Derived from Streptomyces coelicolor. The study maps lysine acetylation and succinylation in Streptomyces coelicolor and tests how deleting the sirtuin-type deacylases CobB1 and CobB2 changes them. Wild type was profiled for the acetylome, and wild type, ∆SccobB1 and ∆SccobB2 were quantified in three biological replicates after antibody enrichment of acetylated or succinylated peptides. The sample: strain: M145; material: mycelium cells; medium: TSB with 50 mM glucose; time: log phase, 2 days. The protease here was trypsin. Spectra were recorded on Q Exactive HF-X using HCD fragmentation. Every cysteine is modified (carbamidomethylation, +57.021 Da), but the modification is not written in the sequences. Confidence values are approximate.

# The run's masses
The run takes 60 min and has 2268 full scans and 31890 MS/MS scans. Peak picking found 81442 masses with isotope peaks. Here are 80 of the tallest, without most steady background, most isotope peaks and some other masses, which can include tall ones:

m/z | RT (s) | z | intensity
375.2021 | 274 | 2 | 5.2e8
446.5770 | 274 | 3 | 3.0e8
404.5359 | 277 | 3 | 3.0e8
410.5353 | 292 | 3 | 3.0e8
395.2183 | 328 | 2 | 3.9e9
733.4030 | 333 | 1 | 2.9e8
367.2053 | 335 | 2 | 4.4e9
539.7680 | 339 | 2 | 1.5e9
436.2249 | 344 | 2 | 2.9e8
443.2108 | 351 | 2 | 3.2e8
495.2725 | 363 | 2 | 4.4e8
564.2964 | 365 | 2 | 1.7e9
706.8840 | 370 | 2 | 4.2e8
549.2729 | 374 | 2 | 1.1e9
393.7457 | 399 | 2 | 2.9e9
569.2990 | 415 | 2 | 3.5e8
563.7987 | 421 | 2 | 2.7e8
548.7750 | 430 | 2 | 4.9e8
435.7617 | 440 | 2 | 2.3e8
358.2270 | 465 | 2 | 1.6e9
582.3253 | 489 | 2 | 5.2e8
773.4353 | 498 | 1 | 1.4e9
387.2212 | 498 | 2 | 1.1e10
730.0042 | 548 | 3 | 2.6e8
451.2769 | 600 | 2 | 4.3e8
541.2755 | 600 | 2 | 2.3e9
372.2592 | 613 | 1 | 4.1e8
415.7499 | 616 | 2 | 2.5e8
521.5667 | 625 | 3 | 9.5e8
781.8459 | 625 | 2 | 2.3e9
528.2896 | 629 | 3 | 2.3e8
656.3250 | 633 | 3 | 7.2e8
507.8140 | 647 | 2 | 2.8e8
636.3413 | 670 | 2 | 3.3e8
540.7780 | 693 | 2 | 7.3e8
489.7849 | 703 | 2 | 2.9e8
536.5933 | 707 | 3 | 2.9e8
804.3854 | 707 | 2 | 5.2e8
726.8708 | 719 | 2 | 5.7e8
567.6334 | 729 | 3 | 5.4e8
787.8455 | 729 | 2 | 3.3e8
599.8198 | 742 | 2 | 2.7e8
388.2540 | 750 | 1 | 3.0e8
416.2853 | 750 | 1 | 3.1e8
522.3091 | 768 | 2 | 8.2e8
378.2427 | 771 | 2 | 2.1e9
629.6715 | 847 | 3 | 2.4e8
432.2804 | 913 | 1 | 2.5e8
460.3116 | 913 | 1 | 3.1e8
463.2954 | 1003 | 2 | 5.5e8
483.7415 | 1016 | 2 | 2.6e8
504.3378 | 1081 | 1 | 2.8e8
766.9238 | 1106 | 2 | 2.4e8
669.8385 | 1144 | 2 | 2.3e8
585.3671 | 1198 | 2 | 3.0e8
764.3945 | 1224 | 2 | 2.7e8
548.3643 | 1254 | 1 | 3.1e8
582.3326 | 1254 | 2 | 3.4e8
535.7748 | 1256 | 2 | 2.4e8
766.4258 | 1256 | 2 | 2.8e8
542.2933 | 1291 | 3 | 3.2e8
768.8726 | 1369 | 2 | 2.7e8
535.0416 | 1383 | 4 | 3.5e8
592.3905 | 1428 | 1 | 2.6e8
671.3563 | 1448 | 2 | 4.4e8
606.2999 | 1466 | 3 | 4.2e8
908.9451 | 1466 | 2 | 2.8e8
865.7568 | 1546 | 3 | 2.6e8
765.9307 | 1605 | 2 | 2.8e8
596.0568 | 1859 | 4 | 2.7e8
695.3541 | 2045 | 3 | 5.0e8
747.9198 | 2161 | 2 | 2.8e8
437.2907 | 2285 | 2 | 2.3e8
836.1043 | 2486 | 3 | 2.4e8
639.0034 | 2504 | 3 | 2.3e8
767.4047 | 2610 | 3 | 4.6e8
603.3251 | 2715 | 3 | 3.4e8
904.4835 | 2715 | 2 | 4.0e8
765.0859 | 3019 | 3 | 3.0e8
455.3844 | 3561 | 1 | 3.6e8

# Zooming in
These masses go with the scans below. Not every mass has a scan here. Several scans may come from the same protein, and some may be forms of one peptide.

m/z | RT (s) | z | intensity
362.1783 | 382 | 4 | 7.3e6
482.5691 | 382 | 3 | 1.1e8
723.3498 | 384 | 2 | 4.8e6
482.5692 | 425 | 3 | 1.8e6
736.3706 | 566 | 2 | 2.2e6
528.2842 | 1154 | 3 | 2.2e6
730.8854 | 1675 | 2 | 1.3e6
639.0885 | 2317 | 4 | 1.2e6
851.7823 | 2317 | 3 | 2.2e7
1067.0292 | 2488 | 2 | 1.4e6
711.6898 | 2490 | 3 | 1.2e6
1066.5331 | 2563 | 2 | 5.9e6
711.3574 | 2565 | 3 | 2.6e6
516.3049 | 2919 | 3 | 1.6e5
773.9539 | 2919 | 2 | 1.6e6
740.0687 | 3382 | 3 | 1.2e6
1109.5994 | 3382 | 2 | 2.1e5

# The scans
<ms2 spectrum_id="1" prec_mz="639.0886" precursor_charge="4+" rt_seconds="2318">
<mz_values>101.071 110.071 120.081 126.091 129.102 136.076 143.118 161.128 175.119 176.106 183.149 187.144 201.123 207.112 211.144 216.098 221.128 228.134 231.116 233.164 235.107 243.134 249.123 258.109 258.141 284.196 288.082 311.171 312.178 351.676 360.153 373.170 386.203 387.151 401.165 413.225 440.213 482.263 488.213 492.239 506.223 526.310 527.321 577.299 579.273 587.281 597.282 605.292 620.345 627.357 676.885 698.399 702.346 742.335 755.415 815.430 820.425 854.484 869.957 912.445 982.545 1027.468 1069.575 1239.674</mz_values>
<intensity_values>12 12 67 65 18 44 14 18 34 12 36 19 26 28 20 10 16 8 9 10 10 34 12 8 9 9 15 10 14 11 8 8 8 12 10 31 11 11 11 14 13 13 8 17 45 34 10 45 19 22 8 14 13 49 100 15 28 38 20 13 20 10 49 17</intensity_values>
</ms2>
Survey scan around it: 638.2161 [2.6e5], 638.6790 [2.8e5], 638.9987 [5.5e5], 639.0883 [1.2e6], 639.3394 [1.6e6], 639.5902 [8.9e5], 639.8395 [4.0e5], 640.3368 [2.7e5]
Fragment assignments:
y1: 175.119
y2: 312.178
y3: 413.225
y4: 526.310
y4(3+): 176.106
y5: 627.357
y6: 698.399
y7: 755.415
y8: 854.484
y9: 982.545
y10: 1069.575
y11: 1239.674
y11(2+): 620.345
y12(2+): 676.885
y15(2+): 820.425
y16(2+): 869.957
b2: 249.123
b5: 506.223
b6: 605.292
b7: 702.346
b8: 815.430
b3-18: 360.153
b5-18: 488.213
b6-18: 587.281
a2: 221.128
a6: 577.299
int PI-28: 183.149
int PI: 211.144
int SQ: 216.098
int QV: 228.134
int EAG: 258.109
int IK(ac): 284.196
int GDD: 288.082
int K(ac)SQ: 386.203
int VGDD: 387.151
int GDDI: 401.165
int PIVGD: 482.263
Imm-Q: 101.071
Imm-H: 110.071
Imm-F: 120.081
Imm-K(ac)-17: 126.091
Imm-K(ac): 143.118
Proposed sequence: FTEAGVPIVGDDIK(ac)SQVGATITHR
Confidence in the match: very high, 99%
Alternatives: none close
From: Myo-inositol-1-phosphate synthase GAPDH-like domain-containing protein (SCO3899, Q9X8T5)

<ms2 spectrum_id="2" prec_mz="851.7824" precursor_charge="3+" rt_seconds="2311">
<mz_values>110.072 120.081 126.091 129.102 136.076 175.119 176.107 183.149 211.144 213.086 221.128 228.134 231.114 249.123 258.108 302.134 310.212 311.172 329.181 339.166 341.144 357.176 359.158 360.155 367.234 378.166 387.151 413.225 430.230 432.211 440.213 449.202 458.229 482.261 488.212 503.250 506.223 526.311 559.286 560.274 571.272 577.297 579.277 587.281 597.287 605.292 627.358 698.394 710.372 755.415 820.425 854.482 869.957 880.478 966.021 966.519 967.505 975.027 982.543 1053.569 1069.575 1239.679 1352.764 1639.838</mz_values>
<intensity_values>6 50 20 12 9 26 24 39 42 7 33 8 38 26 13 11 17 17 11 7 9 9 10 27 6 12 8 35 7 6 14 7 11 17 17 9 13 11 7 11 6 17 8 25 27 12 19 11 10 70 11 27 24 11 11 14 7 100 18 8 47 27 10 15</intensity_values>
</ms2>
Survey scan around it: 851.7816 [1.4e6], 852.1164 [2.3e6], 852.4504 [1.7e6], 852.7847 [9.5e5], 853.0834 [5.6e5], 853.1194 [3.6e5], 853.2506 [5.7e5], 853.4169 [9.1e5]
The same neutral mass as scan 1, in a different charge state and at about the same time. Shared peaks include scan 1's y6, y7, y8, y9, y10, y11, y15(2+) and y16(2+).
Fragment assignments:
y1: 175.119
y3: 413.225
y4: 526.311
y5: 627.358
y6: 698.394
y7: 755.415
y8: 854.482
y9: 982.543
y10: 1069.575
y11: 1239.679
y12: 1352.764
y15: 1639.838
y15(2+): 820.425
y16(2+): 869.957
y18(2+): 975.027
b2: 249.123
b3: 378.166
b4: 449.202
b5: 506.223
b6: 605.292
y18-18(2+): 966.021
y18-17(2+): 966.519
b2-18: 231.114
b3-18: 360.155
b5-18: 488.212
b6-18: 587.281
a2: 221.128
a6: 577.297
int PI-28: 183.149
int PI: 211.144
int QV: 228.134
int EAG: 258.108
int TEA: 302.134
int VPI: 310.212
int VGAT: 329.181
int EAGV: 357.176
int TEAG: 359.158
int GVPI: 367.234
int VGDD: 387.151
int PIVGD: 482.261
int PIVGDD: 597.287
Imm-H: 110.072
Imm-F: 120.081
Imm-K(ac)-17: 126.091
Proposed sequence: FTEAGVPIVGDDIK(ac)SQVGATITHR
Confidence in the match: very high, 99%
Alternatives: none close
From: Myo-inositol-1-phosphate synthase GAPDH-like domain-containing protein (SCO3899, Q9X8T5)

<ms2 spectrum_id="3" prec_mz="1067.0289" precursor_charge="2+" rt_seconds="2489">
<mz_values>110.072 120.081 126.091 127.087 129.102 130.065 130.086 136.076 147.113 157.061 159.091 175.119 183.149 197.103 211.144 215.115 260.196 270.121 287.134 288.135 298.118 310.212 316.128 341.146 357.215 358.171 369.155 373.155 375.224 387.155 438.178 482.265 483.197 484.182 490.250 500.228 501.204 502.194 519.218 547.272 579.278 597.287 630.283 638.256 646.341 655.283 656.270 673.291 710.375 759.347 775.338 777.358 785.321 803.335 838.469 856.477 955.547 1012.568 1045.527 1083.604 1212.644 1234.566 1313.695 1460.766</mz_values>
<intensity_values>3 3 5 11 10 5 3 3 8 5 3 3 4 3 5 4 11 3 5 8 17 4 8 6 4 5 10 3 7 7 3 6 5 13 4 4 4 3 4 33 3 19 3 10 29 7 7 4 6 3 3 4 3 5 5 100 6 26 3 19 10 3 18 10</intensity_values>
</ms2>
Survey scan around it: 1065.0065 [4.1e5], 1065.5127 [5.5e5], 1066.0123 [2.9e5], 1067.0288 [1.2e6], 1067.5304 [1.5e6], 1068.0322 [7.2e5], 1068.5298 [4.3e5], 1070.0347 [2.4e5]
Fragment assignments:
y1: 147.113
y2: 260.196
y3: 375.224
y4: 490.250
y5: 547.272
y6: 646.341
y8: 856.477
y9: 955.547
y10: 1012.568
y11: 1083.604
y12: 1212.644
y13: 1313.695
y14: 1460.766
b2: 316.128
b4: 502.194
y1-18: 129.102
y1-17: 130.086
y3-18: 357.215
y8-18: 838.469
b2-18: 298.118
b3-18: 369.155
b4-18: 484.182
b11-17(2+): 630.283
a2: 288.135
int PI-28: 183.149
int PI: 211.144
int VPI: 310.212
int PIVGDD: 597.287
Imm-F: 120.081
Imm-K(ac)-17: 126.091
Imm-W: 159.091
Proposed sequence: EWADK(ac)FTEAGVPIVGDDIK with an M+1 precursor
Confidence in the match: very high, 99%
Alternatives: none close
From: Myo-inositol-1-phosphate synthase GAPDH-like domain-containing protein (SCO3899, Q9X8T5)

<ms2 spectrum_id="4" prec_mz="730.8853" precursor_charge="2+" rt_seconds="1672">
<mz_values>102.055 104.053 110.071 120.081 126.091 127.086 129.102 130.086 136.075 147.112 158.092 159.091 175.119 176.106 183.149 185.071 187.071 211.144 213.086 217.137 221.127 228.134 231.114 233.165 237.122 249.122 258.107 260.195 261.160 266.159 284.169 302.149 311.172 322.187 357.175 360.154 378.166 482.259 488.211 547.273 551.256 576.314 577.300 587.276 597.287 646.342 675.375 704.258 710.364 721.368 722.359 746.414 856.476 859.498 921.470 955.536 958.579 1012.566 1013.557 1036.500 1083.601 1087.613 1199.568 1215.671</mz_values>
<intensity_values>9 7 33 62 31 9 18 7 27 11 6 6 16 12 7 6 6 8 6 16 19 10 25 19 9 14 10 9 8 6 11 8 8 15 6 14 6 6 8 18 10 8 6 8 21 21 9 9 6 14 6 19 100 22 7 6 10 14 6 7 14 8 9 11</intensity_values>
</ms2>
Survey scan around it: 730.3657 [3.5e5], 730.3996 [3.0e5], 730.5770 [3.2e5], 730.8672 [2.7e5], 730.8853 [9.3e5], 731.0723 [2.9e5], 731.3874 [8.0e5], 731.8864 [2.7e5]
Relative to scan 2, this peptide measures about 1092.57 Da lighter. Recurring here: that scan's b2 and b3. Shifted by that mass: that scan's y11 to 147.112 (y1 here), y12 to 260.195 (y2 here), y15 to 547.273 (y5 here).
Fragment assignments:
y1: 147.112
y2: 260.195
y5: 547.273
y6: 646.342
y8: 856.476
y9: 955.536
y10: 1012.566
y11: 1083.601
b2: 249.122
b3: 378.166
y1-18: 129.102
y1-17: 130.086
b2-18: 231.114
b3-18: 360.154
b5-18: 488.211
b6-18: 587.276
a2: 221.127
p-17(2+): 722.359
int PI-28: 183.149
int PI: 211.144
int AGV: 228.134
int EAG: 258.107
int EAGV: 357.175
int PIVGD: 482.259
int PIVGDD: 597.287
Imm-E: 102.055
Imm-F: 120.081
Proposed sequence: FTEAGVPIVGDDIK
Confidence in the match: very high, 99%
Alternatives: none close
From: Myo-inositol-1-phosphate synthase GAPDH-like domain-containing protein (SCO3899, Q9X8T5)

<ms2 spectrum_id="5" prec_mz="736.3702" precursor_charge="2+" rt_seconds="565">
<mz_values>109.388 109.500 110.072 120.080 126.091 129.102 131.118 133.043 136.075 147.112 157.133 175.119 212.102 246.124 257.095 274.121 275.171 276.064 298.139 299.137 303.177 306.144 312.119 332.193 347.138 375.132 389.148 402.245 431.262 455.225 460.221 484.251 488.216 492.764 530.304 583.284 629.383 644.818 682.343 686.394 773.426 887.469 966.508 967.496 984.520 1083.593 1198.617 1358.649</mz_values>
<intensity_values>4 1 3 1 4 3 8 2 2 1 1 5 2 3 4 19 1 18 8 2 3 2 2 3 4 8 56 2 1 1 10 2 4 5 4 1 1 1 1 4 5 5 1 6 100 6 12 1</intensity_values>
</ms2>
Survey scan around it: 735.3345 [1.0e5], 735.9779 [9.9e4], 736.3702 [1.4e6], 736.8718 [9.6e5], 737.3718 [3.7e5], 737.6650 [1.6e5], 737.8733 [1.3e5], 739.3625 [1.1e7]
Fragment assignments:
y1: 175.119
y2: 303.177
y3: 402.245
y4: 530.304
y6: 686.394
y7: 773.426
y8: 887.469
y9: 984.520
y9(2+): 492.764
y10: 1083.593
y11: 1198.617
y12: 1358.649
b2: 274.121
b3: 389.148
b4: 488.216
y9-18: 966.508
y9-17: 967.496
y9-17(2+): 484.251
a2: 246.124
a4: 460.221
int PN: 212.102
int CD: 276.064
int PNS: 299.137
int CDV: 375.132
int PNSGV: 455.225
int PNSGVQ: 583.284
Imm-C(cam): 133.043
Proposed sequence: ICDVPNSGVQVQR
Confidence in the match: very high, 99%
Alternatives: none close
From: Myo-inositol-1-phosphate synthase GAPDH-like domain-containing protein (SCO3899, Q9X8T5)

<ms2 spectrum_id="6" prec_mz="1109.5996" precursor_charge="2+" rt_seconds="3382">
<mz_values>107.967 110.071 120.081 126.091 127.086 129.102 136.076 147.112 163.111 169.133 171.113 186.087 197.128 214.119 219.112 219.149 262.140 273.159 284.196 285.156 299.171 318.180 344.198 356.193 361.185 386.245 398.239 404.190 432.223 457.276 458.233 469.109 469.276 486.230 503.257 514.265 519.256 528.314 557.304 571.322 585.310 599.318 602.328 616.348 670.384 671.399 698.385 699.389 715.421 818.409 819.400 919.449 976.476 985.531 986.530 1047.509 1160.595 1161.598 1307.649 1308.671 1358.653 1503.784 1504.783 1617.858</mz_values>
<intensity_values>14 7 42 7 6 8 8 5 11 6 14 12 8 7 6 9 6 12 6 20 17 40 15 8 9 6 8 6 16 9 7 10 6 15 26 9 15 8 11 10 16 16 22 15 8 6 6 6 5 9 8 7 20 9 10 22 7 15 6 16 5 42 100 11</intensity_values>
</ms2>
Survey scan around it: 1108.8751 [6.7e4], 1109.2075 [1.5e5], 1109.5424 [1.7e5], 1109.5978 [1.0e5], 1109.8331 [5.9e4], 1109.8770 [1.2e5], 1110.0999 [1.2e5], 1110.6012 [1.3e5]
Fragment assignments:
y1: 147.112
y2: 262.140
y4: 519.256
y6: 818.409
y7: 919.449
y8: 976.476
y9: 1047.509
y10: 1160.595
y11: 1307.649
y13: 1503.784
b2: 171.113
b3: 318.180
b6: 602.328
b7: 715.421
y1-18: 129.102
b5-17: 514.265
b6-17: 585.310
b7-17: 698.385
int VNA: 285.156
int NAL: 299.171
int PVF: 344.198
int FVN: 361.185
int VNAL: 398.239
int AFVN: 432.223
int PVFIA: 528.314
Imm-F: 120.081
Imm-K(ac)-17: 126.091
Proposed sequence: VAFVNALPVFIAGTK(ac)EWADK
Confidence in the match: very high, 99%
Alternatives: none close
From: Myo-inositol-1-phosphate synthase GAPDH-like domain-containing protein (SCO3899, Q9X8T5)

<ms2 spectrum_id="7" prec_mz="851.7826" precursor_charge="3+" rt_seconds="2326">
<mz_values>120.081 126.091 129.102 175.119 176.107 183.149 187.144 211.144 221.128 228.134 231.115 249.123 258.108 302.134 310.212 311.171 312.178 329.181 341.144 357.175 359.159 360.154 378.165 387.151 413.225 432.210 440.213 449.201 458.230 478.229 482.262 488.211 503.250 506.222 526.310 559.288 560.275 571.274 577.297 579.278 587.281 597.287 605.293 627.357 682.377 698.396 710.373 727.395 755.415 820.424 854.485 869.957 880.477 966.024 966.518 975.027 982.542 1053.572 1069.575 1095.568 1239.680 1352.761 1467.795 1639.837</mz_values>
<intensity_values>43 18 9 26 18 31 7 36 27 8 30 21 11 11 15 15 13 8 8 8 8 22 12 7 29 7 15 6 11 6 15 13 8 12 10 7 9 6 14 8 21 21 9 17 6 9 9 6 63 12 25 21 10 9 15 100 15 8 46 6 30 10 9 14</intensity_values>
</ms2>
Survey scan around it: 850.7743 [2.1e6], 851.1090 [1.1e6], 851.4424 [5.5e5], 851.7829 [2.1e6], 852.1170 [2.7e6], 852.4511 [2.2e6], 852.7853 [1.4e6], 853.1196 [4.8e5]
The same precursor as scan 2 and at about the same time. The peaks in common include scan 2's y9, y10, y11, y12, y15, y15(2+), y16(2+) and y18(2+).
Fragment assignments:
y1: 175.119
y2: 312.178
y3: 413.225
y4: 526.310
y5: 627.357
y6: 698.396
y7: 755.415
y8: 854.485
y9: 982.542
y10: 1069.575
y11: 1239.680
y12: 1352.761
y13: 1467.795
y15: 1639.837
y15(2+): 820.424
y16(2+): 869.957
y18(2+): 975.027
b2: 249.123
b3: 378.165
b4: 449.201
b5: 506.222
b6: 605.293
y18-18(2+): 966.024
y18-17(2+): 966.518
b2-18: 231.115
b3-18: 360.154
b5-18: 488.211
b6-18: 587.281
a2: 221.128
a5: 478.229
a6: 577.297
int PI-28: 183.149
int PI: 211.144
int QV: 228.134
int EAG: 258.108
int TEA: 302.134
int VPI: 310.212
int VGAT: 329.181
int EAGV: 357.175
int VGDD: 387.151
int PIVGD: 482.262
int PIVGDD: 597.287
Imm-F: 120.081
Imm-K(ac)-17: 126.091
Proposed sequence: FTEAGVPIVGDDIK(ac)SQVGATITHR
Confidence in the match: very high, 99%
Alternatives: none close
From: Myo-inositol-1-phosphate synthase GAPDH-like domain-containing protein (SCO3899, Q9X8T5)

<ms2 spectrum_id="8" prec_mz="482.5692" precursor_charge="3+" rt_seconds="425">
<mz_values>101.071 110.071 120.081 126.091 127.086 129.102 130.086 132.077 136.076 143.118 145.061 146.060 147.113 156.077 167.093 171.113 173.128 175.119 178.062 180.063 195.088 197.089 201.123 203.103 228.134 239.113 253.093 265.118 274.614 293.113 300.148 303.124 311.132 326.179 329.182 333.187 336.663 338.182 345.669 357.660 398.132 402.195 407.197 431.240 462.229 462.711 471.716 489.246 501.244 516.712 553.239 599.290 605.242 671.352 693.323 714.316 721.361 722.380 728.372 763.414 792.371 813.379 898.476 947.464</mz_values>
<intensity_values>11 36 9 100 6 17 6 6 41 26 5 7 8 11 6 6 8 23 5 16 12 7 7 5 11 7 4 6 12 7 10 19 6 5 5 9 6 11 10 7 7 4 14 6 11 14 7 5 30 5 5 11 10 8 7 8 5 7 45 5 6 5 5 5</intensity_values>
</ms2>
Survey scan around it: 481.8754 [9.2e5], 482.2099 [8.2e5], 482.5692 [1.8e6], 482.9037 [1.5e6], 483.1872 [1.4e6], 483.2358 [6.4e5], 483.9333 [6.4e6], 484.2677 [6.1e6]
Fragment assignments:
y1: 175.119
y2: 338.182
y3: 501.244
y4: 671.352
y5: 728.372
y7: 898.476
b2: 195.088
b5(2+): 274.614
b6: 605.242
b6(2+): 303.124
a2: 167.093
int GLG: 228.134
Imm-H: 110.071
Imm-K(ac)-17: 126.091
Imm-Y: 136.076
Imm-K(ac): 143.118
Proposed sequence: GHTHDGLGK(ac)YYR
Confidence in the match: very high, 99%
Alternatives: none close
From: Myo-inositol-1-phosphate synthase GAPDH-like domain-containing protein (SCO3899, Q9X8T5)

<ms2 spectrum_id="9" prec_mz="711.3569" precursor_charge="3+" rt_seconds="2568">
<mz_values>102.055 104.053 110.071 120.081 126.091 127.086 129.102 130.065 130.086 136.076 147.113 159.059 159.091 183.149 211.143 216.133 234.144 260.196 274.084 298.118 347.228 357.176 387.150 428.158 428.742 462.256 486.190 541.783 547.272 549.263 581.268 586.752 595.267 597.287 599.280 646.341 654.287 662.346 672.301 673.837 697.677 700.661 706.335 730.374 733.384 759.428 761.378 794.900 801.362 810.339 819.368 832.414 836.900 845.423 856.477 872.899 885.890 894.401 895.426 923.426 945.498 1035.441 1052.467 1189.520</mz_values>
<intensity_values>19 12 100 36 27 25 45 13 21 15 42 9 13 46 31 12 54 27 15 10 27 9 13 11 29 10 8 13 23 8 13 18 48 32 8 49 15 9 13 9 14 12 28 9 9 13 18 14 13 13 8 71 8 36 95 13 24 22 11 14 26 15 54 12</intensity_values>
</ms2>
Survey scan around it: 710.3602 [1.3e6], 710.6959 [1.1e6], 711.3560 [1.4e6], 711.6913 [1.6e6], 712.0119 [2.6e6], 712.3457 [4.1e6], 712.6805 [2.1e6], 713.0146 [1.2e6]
Relative to scan 4, the neutral mass is about 671.29 Da heavier. The peaks in common include that scan's y1, y2, y5, y6 and y8.
Fragment assignments:
y1: 147.113
y2: 260.196
y5: 547.272
y6: 646.341
y7: 759.428
y8: 856.477
y8(2+): 428.742
b5: 672.301
b6: 819.368
y1-18: 129.102
y1-17: 130.086
b2-18: 298.118
b5-18: 654.287
b6-18: 801.362
a1: 102.055
int ADK(ac): 357.176
int VGDD: 387.150
int PIVGDD: 597.287
Imm-F: 120.081
Imm-K(ac)-17: 126.091
Imm-W: 159.091
Proposed sequence: EWADK(ac)FTEAGVPIVGDDIK
Confidence in the match: high, 90%
Alternatives: none close
From: Myo-inositol-1-phosphate synthase GAPDH-like domain-containing protein (SCO3899, Q9X8T5)

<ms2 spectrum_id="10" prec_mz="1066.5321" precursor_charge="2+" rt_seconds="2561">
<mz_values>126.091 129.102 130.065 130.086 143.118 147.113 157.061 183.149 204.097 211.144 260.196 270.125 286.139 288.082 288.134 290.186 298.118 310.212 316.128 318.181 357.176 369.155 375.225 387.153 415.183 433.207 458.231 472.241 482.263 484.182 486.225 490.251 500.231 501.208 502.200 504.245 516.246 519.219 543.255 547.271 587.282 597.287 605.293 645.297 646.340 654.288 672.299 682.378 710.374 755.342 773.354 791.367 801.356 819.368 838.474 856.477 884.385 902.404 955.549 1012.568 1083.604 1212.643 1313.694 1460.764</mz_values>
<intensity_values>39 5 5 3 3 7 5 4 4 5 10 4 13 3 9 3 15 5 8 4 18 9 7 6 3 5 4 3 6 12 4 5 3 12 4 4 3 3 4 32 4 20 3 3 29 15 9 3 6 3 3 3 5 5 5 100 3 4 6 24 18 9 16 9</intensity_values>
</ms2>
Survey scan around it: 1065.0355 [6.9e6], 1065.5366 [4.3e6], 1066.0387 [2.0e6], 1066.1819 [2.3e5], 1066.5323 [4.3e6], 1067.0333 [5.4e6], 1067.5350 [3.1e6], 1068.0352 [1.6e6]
Same neutral mass as scan 9, at another charge and at about the same time. Shared peaks include that scan's b5, b6, y1, y2, y5, y6 and y8.
Fragment assignments:
y1: 147.113
y2: 260.196
y3: 375.225
y4: 490.251
y5: 547.271
y6: 646.340
y8: 856.477
y9: 955.549
y10: 1012.568
y11: 1083.604
y12: 1212.643
y13: 1313.694
y14: 1460.764
b2: 316.128
b5: 672.299
b6: 819.368
y1-18: 129.102
y1-17: 130.086
y4-18: 472.241
y8-18: 838.474
b2-18: 298.118
b3-18: 369.155
b4-18: 484.182
b5-18: 654.288
b6-18: 801.356
b7-18: 902.404
a2: 288.134
a6: 791.367
int PI-28: 183.149
int PI: 211.144
int DK(ac): 286.139
int GDD: 288.082
int K(ac)F-28: 290.186
int VPI: 310.212
int K(ac)F: 318.181
int ADK(ac): 357.176
int VGDD: 387.153
int DK(ac)F: 433.207
int PIVGD: 482.263
int ADK(ac)F: 504.245
int WADK(ac): 543.255
int PIVGDD: 597.287
Imm-K(ac)-17: 126.091
Imm-K(ac): 143.118
Proposed sequence: EWADK(ac)FTEAGVPIVGDDIK
Confidence in the match: very high, 99%
Alternatives: none close
From: Myo-inositol-1-phosphate synthase GAPDH-like domain-containing protein (SCO3899, Q9X8T5)

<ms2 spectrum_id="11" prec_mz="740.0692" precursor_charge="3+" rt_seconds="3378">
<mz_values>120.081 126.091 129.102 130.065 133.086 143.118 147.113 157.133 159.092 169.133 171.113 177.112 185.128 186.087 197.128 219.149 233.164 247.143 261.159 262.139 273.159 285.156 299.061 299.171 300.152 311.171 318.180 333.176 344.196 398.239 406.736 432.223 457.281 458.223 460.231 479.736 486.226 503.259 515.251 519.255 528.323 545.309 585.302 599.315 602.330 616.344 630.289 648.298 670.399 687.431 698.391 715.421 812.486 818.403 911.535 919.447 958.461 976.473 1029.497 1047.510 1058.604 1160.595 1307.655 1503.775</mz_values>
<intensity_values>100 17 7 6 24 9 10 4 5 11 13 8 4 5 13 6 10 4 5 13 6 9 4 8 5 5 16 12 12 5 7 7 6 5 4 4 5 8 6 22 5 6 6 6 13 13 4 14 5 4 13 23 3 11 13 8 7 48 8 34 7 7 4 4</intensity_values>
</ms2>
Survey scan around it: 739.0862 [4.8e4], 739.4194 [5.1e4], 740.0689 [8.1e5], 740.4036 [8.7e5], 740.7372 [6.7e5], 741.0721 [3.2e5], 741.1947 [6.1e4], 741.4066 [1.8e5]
The same neutral mass as scan 6, at another charge and at about the same time. The peaks in common include scan 6's y4, y6, y7, y8, y9, y10, y11 and y13.
Fragment assignments:
y1: 147.113
y2: 262.139
y3: 333.176
y4: 519.255
y5: 648.298
y6: 818.403
y7: 919.447
y7(2+): 460.231
y8: 976.473
y9: 1047.510
y10: 1160.595
y11: 1307.655
y13: 1503.775
b2: 171.113
b3: 318.180
b6: 602.330
b9: 911.535
b10: 1058.604
y1-18: 129.102
y5-18: 630.289
y8-18: 958.461
y8-18(2+): 479.736
y9-18: 1029.497
y9-18(2+): 515.251
b6-17: 585.302
b7-17: 698.391
a2: 143.118
int AL-28: 157.133
int PV-28: 169.133
int AL: 185.128
int NA: 186.087
int PV: 197.128
int FV-28: 219.149
int FI-28: 233.164
int FV: 247.143
int FI: 261.159
int VNA: 285.156
int NAL: 299.171
int PVF: 344.196
int VNAL: 398.239
int AFVN: 432.223
int LPVF: 457.281
int GTK(ac)E: 458.223
Imm-F: 120.081
Imm-K(ac)-17: 126.091
Imm-W: 159.092
Proposed sequence: VAFVNALPVFIAGTK(ac)EWADK
Confidence in the match: very high, 99%
Alternatives: none close
From: Myo-inositol-1-phosphate synthase GAPDH-like domain-containing protein (SCO3899, Q9X8T5)

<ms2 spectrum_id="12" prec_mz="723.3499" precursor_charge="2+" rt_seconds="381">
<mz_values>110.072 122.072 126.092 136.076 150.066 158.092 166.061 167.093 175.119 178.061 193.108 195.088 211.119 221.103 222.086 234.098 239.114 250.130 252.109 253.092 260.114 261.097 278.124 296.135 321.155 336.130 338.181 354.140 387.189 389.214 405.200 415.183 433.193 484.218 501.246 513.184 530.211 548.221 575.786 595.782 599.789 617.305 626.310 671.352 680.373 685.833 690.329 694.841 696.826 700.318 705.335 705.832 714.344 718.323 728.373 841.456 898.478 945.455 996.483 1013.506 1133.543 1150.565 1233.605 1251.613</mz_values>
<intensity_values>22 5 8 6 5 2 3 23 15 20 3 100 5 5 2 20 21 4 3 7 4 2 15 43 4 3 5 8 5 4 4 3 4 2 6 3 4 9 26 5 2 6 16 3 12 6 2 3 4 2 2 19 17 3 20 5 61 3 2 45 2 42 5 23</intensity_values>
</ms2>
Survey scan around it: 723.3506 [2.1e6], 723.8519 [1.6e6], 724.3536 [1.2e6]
Same neutral mass as scan 8, in a different charge state. The peaks in common include that scan's b2, y1, y2, y3, y4, y5 and y7.
Fragment assignments:
y1: 175.119
y2: 338.181
y3: 501.246
y4: 671.352
y5: 728.373
y6: 841.456
y7: 898.478
y8: 1013.506
y9: 1150.565
y9(2+): 575.786
y10: 1251.613
y10(2+): 626.310
y11(2+): 694.841
b2: 195.088
b3: 296.135
b4: 433.193
b5: 548.221
b7: 718.323
b9: 945.455
y1-17: 158.092
y2-17: 321.155
y3-17: 484.218
y8-17: 996.483
y9-17: 1133.543
y10-18: 1233.605
y10-18(2+): 617.305
y11-18(2+): 685.833
b3-18: 278.124
b4-18: 415.183
b5-18: 530.211
b7-18: 700.318
a2: 167.093
a4: 405.200
a7: 690.329
p-18(2+): 714.344
int HT-28: 211.119
int HT-18: 221.103
int HT: 239.114
int HD: 253.092
int THD-18: 336.130
int THD: 354.140
Imm-H: 110.072
Imm-K(ac)-17: 126.092
Imm-Y: 136.076
Proposed sequence: GHTHDGLGK(ac)YYR
Confidence in the match: very high, 99%
Alternatives: none close
From: Myo-inositol-1-phosphate synthase GAPDH-like domain-containing protein (SCO3899, Q9X8T5)

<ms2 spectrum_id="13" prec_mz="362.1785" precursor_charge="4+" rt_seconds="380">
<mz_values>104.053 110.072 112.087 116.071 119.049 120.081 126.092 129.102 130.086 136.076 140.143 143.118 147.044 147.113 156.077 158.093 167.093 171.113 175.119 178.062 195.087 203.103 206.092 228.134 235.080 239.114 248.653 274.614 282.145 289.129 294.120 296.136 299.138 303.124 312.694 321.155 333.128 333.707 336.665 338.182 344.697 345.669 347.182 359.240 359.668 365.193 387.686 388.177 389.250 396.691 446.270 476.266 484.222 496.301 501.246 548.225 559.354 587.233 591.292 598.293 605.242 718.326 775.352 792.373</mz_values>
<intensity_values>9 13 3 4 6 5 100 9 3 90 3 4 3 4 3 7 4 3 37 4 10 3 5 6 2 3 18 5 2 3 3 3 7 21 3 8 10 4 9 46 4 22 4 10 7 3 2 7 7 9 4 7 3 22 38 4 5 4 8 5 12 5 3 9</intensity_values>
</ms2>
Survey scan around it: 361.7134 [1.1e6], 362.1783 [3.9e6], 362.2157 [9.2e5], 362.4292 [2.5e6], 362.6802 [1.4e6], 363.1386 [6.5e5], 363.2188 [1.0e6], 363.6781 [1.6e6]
The same neutral mass as scan 12, at another charge and at about the same time. The peaks in common include that scan's b2, b3, b5, b7, y1, y2 and y3.
Fragment assignments:
y1: 175.119
y2: 338.182
y3: 501.246
b2: 195.087
b3: 296.136
b5: 548.225
b5(2+): 274.614
b6: 605.242
b6(2+): 303.124
b7: 718.326
b7(2+): 359.668
b8: 775.352
b8(2+): 388.177
y1-17: 158.093
y2-17: 321.155
y3-17: 484.222
b6-18: 587.233
b6-18(2+): 294.120
a2: 167.093
int GL: 171.113
int GK(ac): 228.134
int HT: 239.114
Imm-H: 110.072
Imm-R-17: 112.087
Imm-K(ac)-17: 126.092
Imm-Y: 136.076
Imm-K(ac): 143.118
Proposed sequence: GHTHDGLGK(ac)YYR
Confidence in the match: very high, 99%
Alternatives: none close
From: Myo-inositol-1-phosphate synthase GAPDH-like domain-containing protein (SCO3899, Q9X8T5)

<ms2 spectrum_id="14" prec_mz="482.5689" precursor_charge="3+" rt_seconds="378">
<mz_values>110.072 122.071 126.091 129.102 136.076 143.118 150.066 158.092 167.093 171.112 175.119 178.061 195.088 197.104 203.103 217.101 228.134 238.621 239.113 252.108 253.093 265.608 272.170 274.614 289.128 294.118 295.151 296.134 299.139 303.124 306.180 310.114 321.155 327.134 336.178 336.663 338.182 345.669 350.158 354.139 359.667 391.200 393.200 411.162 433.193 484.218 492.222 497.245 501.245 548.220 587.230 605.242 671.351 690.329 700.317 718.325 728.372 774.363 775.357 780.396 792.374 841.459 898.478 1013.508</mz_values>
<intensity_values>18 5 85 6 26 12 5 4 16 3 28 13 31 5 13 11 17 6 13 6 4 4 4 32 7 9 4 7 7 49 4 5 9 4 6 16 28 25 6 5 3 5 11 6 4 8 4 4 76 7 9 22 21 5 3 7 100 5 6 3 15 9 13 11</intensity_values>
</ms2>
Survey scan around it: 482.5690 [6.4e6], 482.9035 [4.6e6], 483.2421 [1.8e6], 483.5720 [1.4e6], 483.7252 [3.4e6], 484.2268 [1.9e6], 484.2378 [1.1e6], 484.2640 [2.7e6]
Same neutral mass as scan 13, in a different charge state and at about the same time. The peaks in common include that scan's b5(2+), b6, b6(2+), b7, b7(2+), y1, y2 and y3.
Fragment assignments:
y1: 175.119
y2: 338.182
y3: 501.245
y4: 671.351
y4(2+): 336.178
y5: 728.372
y6: 841.459
y7: 898.478
y8: 1013.508
b2: 195.088
b3: 296.134
b4: 433.193
b4(2+): 217.101
b5: 548.220
b5(2+): 274.614
b6: 605.242
b6(2+): 303.124
b7: 718.325
b7(2+): 359.667
y1-17: 158.092
y2-17: 321.155
y3-17: 484.218
b5-18(2+): 265.608
b6-18: 587.230
b6-18(2+): 294.118
b7-18: 700.317
a2: 167.093
a7: 690.329
int GL: 171.112
int GK(ac): 228.134
int HT: 239.113
int HD: 253.093
int YY-28: 299.139
int HDG: 310.114
int YY: 327.134
int THD: 354.139
int GK(ac)Y: 391.200
int THDG: 411.162
Imm-H: 110.072
Imm-K(ac)-17: 126.091
Imm-Y: 136.076
Imm-K(ac): 143.118
Proposed sequence: GHTHDGLGK(ac)YYR
Confidence in the match: very high, 99%
Alternatives: none close
From: Myo-inositol-1-phosphate synthase GAPDH-like domain-containing protein (SCO3899, Q9X8T5)

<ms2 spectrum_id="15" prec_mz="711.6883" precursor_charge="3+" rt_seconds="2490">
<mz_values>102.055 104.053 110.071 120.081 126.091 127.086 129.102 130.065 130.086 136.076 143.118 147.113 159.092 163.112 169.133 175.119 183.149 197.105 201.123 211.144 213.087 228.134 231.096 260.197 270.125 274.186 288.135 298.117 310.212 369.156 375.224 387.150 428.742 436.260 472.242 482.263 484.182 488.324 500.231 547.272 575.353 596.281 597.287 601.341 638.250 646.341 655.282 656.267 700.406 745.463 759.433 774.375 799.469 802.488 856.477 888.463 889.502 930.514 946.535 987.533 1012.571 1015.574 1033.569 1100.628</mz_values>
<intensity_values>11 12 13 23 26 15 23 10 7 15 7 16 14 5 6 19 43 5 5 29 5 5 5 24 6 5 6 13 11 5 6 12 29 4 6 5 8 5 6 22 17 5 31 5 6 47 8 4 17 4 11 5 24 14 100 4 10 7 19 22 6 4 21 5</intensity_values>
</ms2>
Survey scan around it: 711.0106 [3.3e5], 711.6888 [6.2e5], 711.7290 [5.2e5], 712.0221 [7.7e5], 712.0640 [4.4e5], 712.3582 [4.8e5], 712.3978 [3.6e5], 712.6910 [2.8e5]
Fragment assignments:
y1: 147.113
y2: 260.197
y3: 375.224
y5: 547.272
y6: 646.341
y8: 856.477
y8(2+): 428.742
y10: 1012.571
y1-18: 129.102
y1-17: 130.086
y4-18: 472.242
b2-18: 298.117
b3-18: 369.156
b4-18: 484.182
b5-18: 655.282
b5-17: 656.267
a1: 102.055
a2: 288.135
int PI-28: 183.149
int PI: 211.144
int TE-18: 213.087
int AGV: 228.134
int TE: 231.096
int VPI: 310.212
int VGDD: 387.150
int PIVGD: 482.263
int PIVGDD: 597.287
Imm-F: 120.081
Imm-W: 159.092
Proposed sequence: EWADK(carb)FTEAGVPIVGDDIK
Confidence in the match: low, 40%
Alternatives: something else (low, 60%)
From: Myo-inositol-1-phosphate synthase GAPDH-like domain-containing protein (SCO3899, Q9X8T5), if the peptide is right

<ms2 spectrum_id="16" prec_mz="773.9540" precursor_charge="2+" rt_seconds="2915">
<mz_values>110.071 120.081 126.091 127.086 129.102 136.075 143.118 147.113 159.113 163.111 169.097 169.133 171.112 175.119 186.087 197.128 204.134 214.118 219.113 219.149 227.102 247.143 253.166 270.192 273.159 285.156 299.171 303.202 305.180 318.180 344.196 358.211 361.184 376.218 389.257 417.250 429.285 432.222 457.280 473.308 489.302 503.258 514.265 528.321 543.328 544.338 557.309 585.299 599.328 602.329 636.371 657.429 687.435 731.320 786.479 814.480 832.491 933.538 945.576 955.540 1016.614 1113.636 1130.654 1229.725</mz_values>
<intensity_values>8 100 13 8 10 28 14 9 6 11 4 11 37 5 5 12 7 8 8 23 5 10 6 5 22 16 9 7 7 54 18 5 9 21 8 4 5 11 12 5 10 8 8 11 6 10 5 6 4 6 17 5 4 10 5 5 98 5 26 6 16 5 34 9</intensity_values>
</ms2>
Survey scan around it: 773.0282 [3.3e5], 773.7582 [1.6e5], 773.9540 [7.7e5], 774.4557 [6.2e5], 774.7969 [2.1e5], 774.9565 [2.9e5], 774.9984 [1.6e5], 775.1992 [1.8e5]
Relative to scan 6, the neutral mass is about 671.29 Da lighter. Shared peaks include scan 6's b2, b3, b6 and y1. Shifted by that mass: that scan's y8 to 305.180 (y3 here), y9 to 376.218 (y4 here), y10 to 489.302 (y5 here), y11 to 636.371 (y6 here), y13 to 832.491 (y8 here).
Fragment assignments:
y1: 147.113
y3: 305.180
y4: 376.218
y5: 489.302
y6: 636.371
y8: 832.491
y9: 945.576
y10: 1016.614
y11: 1130.654
y12: 1229.725
b2: 171.112
b3: 318.180
b4: 417.250
b6: 602.329
y1-18: 129.102
y4-18: 358.211
y8-18: 814.480
y11-17: 1113.636
b5-17: 514.265
b6-17: 585.299
a2: 143.118
a4: 389.257
int PV-28: 169.133
int NA: 186.087
int PV: 197.128
int VN: 214.118
int AF: 219.113
int FV-28: 219.149
int FV: 247.143
int VNA: 285.156
int NAL: 299.171
int PVF: 344.196
int FVN: 361.184
int AFVN: 432.222
int LPVF: 457.280
int PVFIA: 528.321
Imm-F: 120.081
Proposed sequence: VAFVNALPVFIAGTK
Confidence in the match: very high, 99%
Alternatives: none close
From: Myo-inositol-1-phosphate synthase GAPDH-like domain-containing protein (SCO3899, Q9X8T5)

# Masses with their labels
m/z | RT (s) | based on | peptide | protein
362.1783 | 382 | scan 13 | GHTHDGLGK(ac)YYR | Myo-inositol-1-phosphate synthase GAPDH-like domain-containing protein (Q9X8T5)
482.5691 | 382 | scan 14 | GHTHDGLGK(ac)YYR | Myo-inositol-1-phosphate synthase GAPDH-like domain-containing protein (Q9X8T5)
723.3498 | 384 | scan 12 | GHTHDGLGK(ac)YYR | Myo-inositol-1-phosphate synthase GAPDH-like domain-containing protein (Q9X8T5)
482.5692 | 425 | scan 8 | GHTHDGLGK(ac)YYR | Myo-inositol-1-phosphate synthase GAPDH-like domain-containing protein (Q9X8T5)
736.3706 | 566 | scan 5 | ICDVPNSGVQVQR | Myo-inositol-1-phosphate synthase GAPDH-like domain-containing protein (Q9X8T5)
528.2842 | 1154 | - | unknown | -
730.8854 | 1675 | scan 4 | FTEAGVPIVGDDIK | Myo-inositol-1-phosphate synthase GAPDH-like domain-containing protein (Q9X8T5)
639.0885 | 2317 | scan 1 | FTEAGVPIVGDDIK(ac)SQVGATITHR | Myo-inositol-1-phosphate synthase GAPDH-like domain-containing protein (Q9X8T5)
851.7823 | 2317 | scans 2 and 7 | FTEAGVPIVGDDIK(ac)SQVGATITHR | Myo-inositol-1-phosphate synthase GAPDH-like domain-containing protein (Q9X8T5)
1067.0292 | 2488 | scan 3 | EWADK(ac)FTEAGVPIVGDDIK with an M+1 precursor | Myo-inositol-1-phosphate synthase GAPDH-like domain-containing protein (Q9X8T5)
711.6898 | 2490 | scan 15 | EWADK(carb)FTEAGVPIVGDDIK (only a guess) | Myo-inositol-1-phosphate synthase GAPDH-like domain-containing protein (Q9X8T5), if the peptide is right
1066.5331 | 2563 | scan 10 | EWADK(ac)FTEAGVPIVGDDIK | Myo-inositol-1-phosphate synthase GAPDH-like domain-containing protein (Q9X8T5)
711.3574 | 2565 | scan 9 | EWADK(ac)FTEAGVPIVGDDIK | Myo-inositol-1-phosphate synthase GAPDH-like domain-containing protein (Q9X8T5)
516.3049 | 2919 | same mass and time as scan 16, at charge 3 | VAFVNALPVFIAGTK | Myo-inositol-1-phosphate synthase GAPDH-like domain-containing protein (Q9X8T5)
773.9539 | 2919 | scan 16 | VAFVNALPVFIAGTK | Myo-inositol-1-phosphate synthase GAPDH-like domain-containing protein (Q9X8T5)
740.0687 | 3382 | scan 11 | VAFVNALPVFIAGTK(ac)EWADK | Myo-inositol-1-phosphate synthase GAPDH-like domain-containing protein (Q9X8T5)
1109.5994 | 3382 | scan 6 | VAFVNALPVFIAGTK(ac)EWADK | Myo-inositol-1-phosphate synthase GAPDH-like domain-containing protein (Q9X8T5)

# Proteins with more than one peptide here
- Scans 1, 2, 3, 4, 5, 6, 7, 8, 9, 10, 11, 12, 13, 14 and 16: 7 peptides of Myo-inositol-1-phosphate synthase GAPDH-like domain-containing protein (SCO3899, Q9X8T5). These scans cover residues 81-105 and 154-197 of its 360 residues. Scan 15 may belong here too.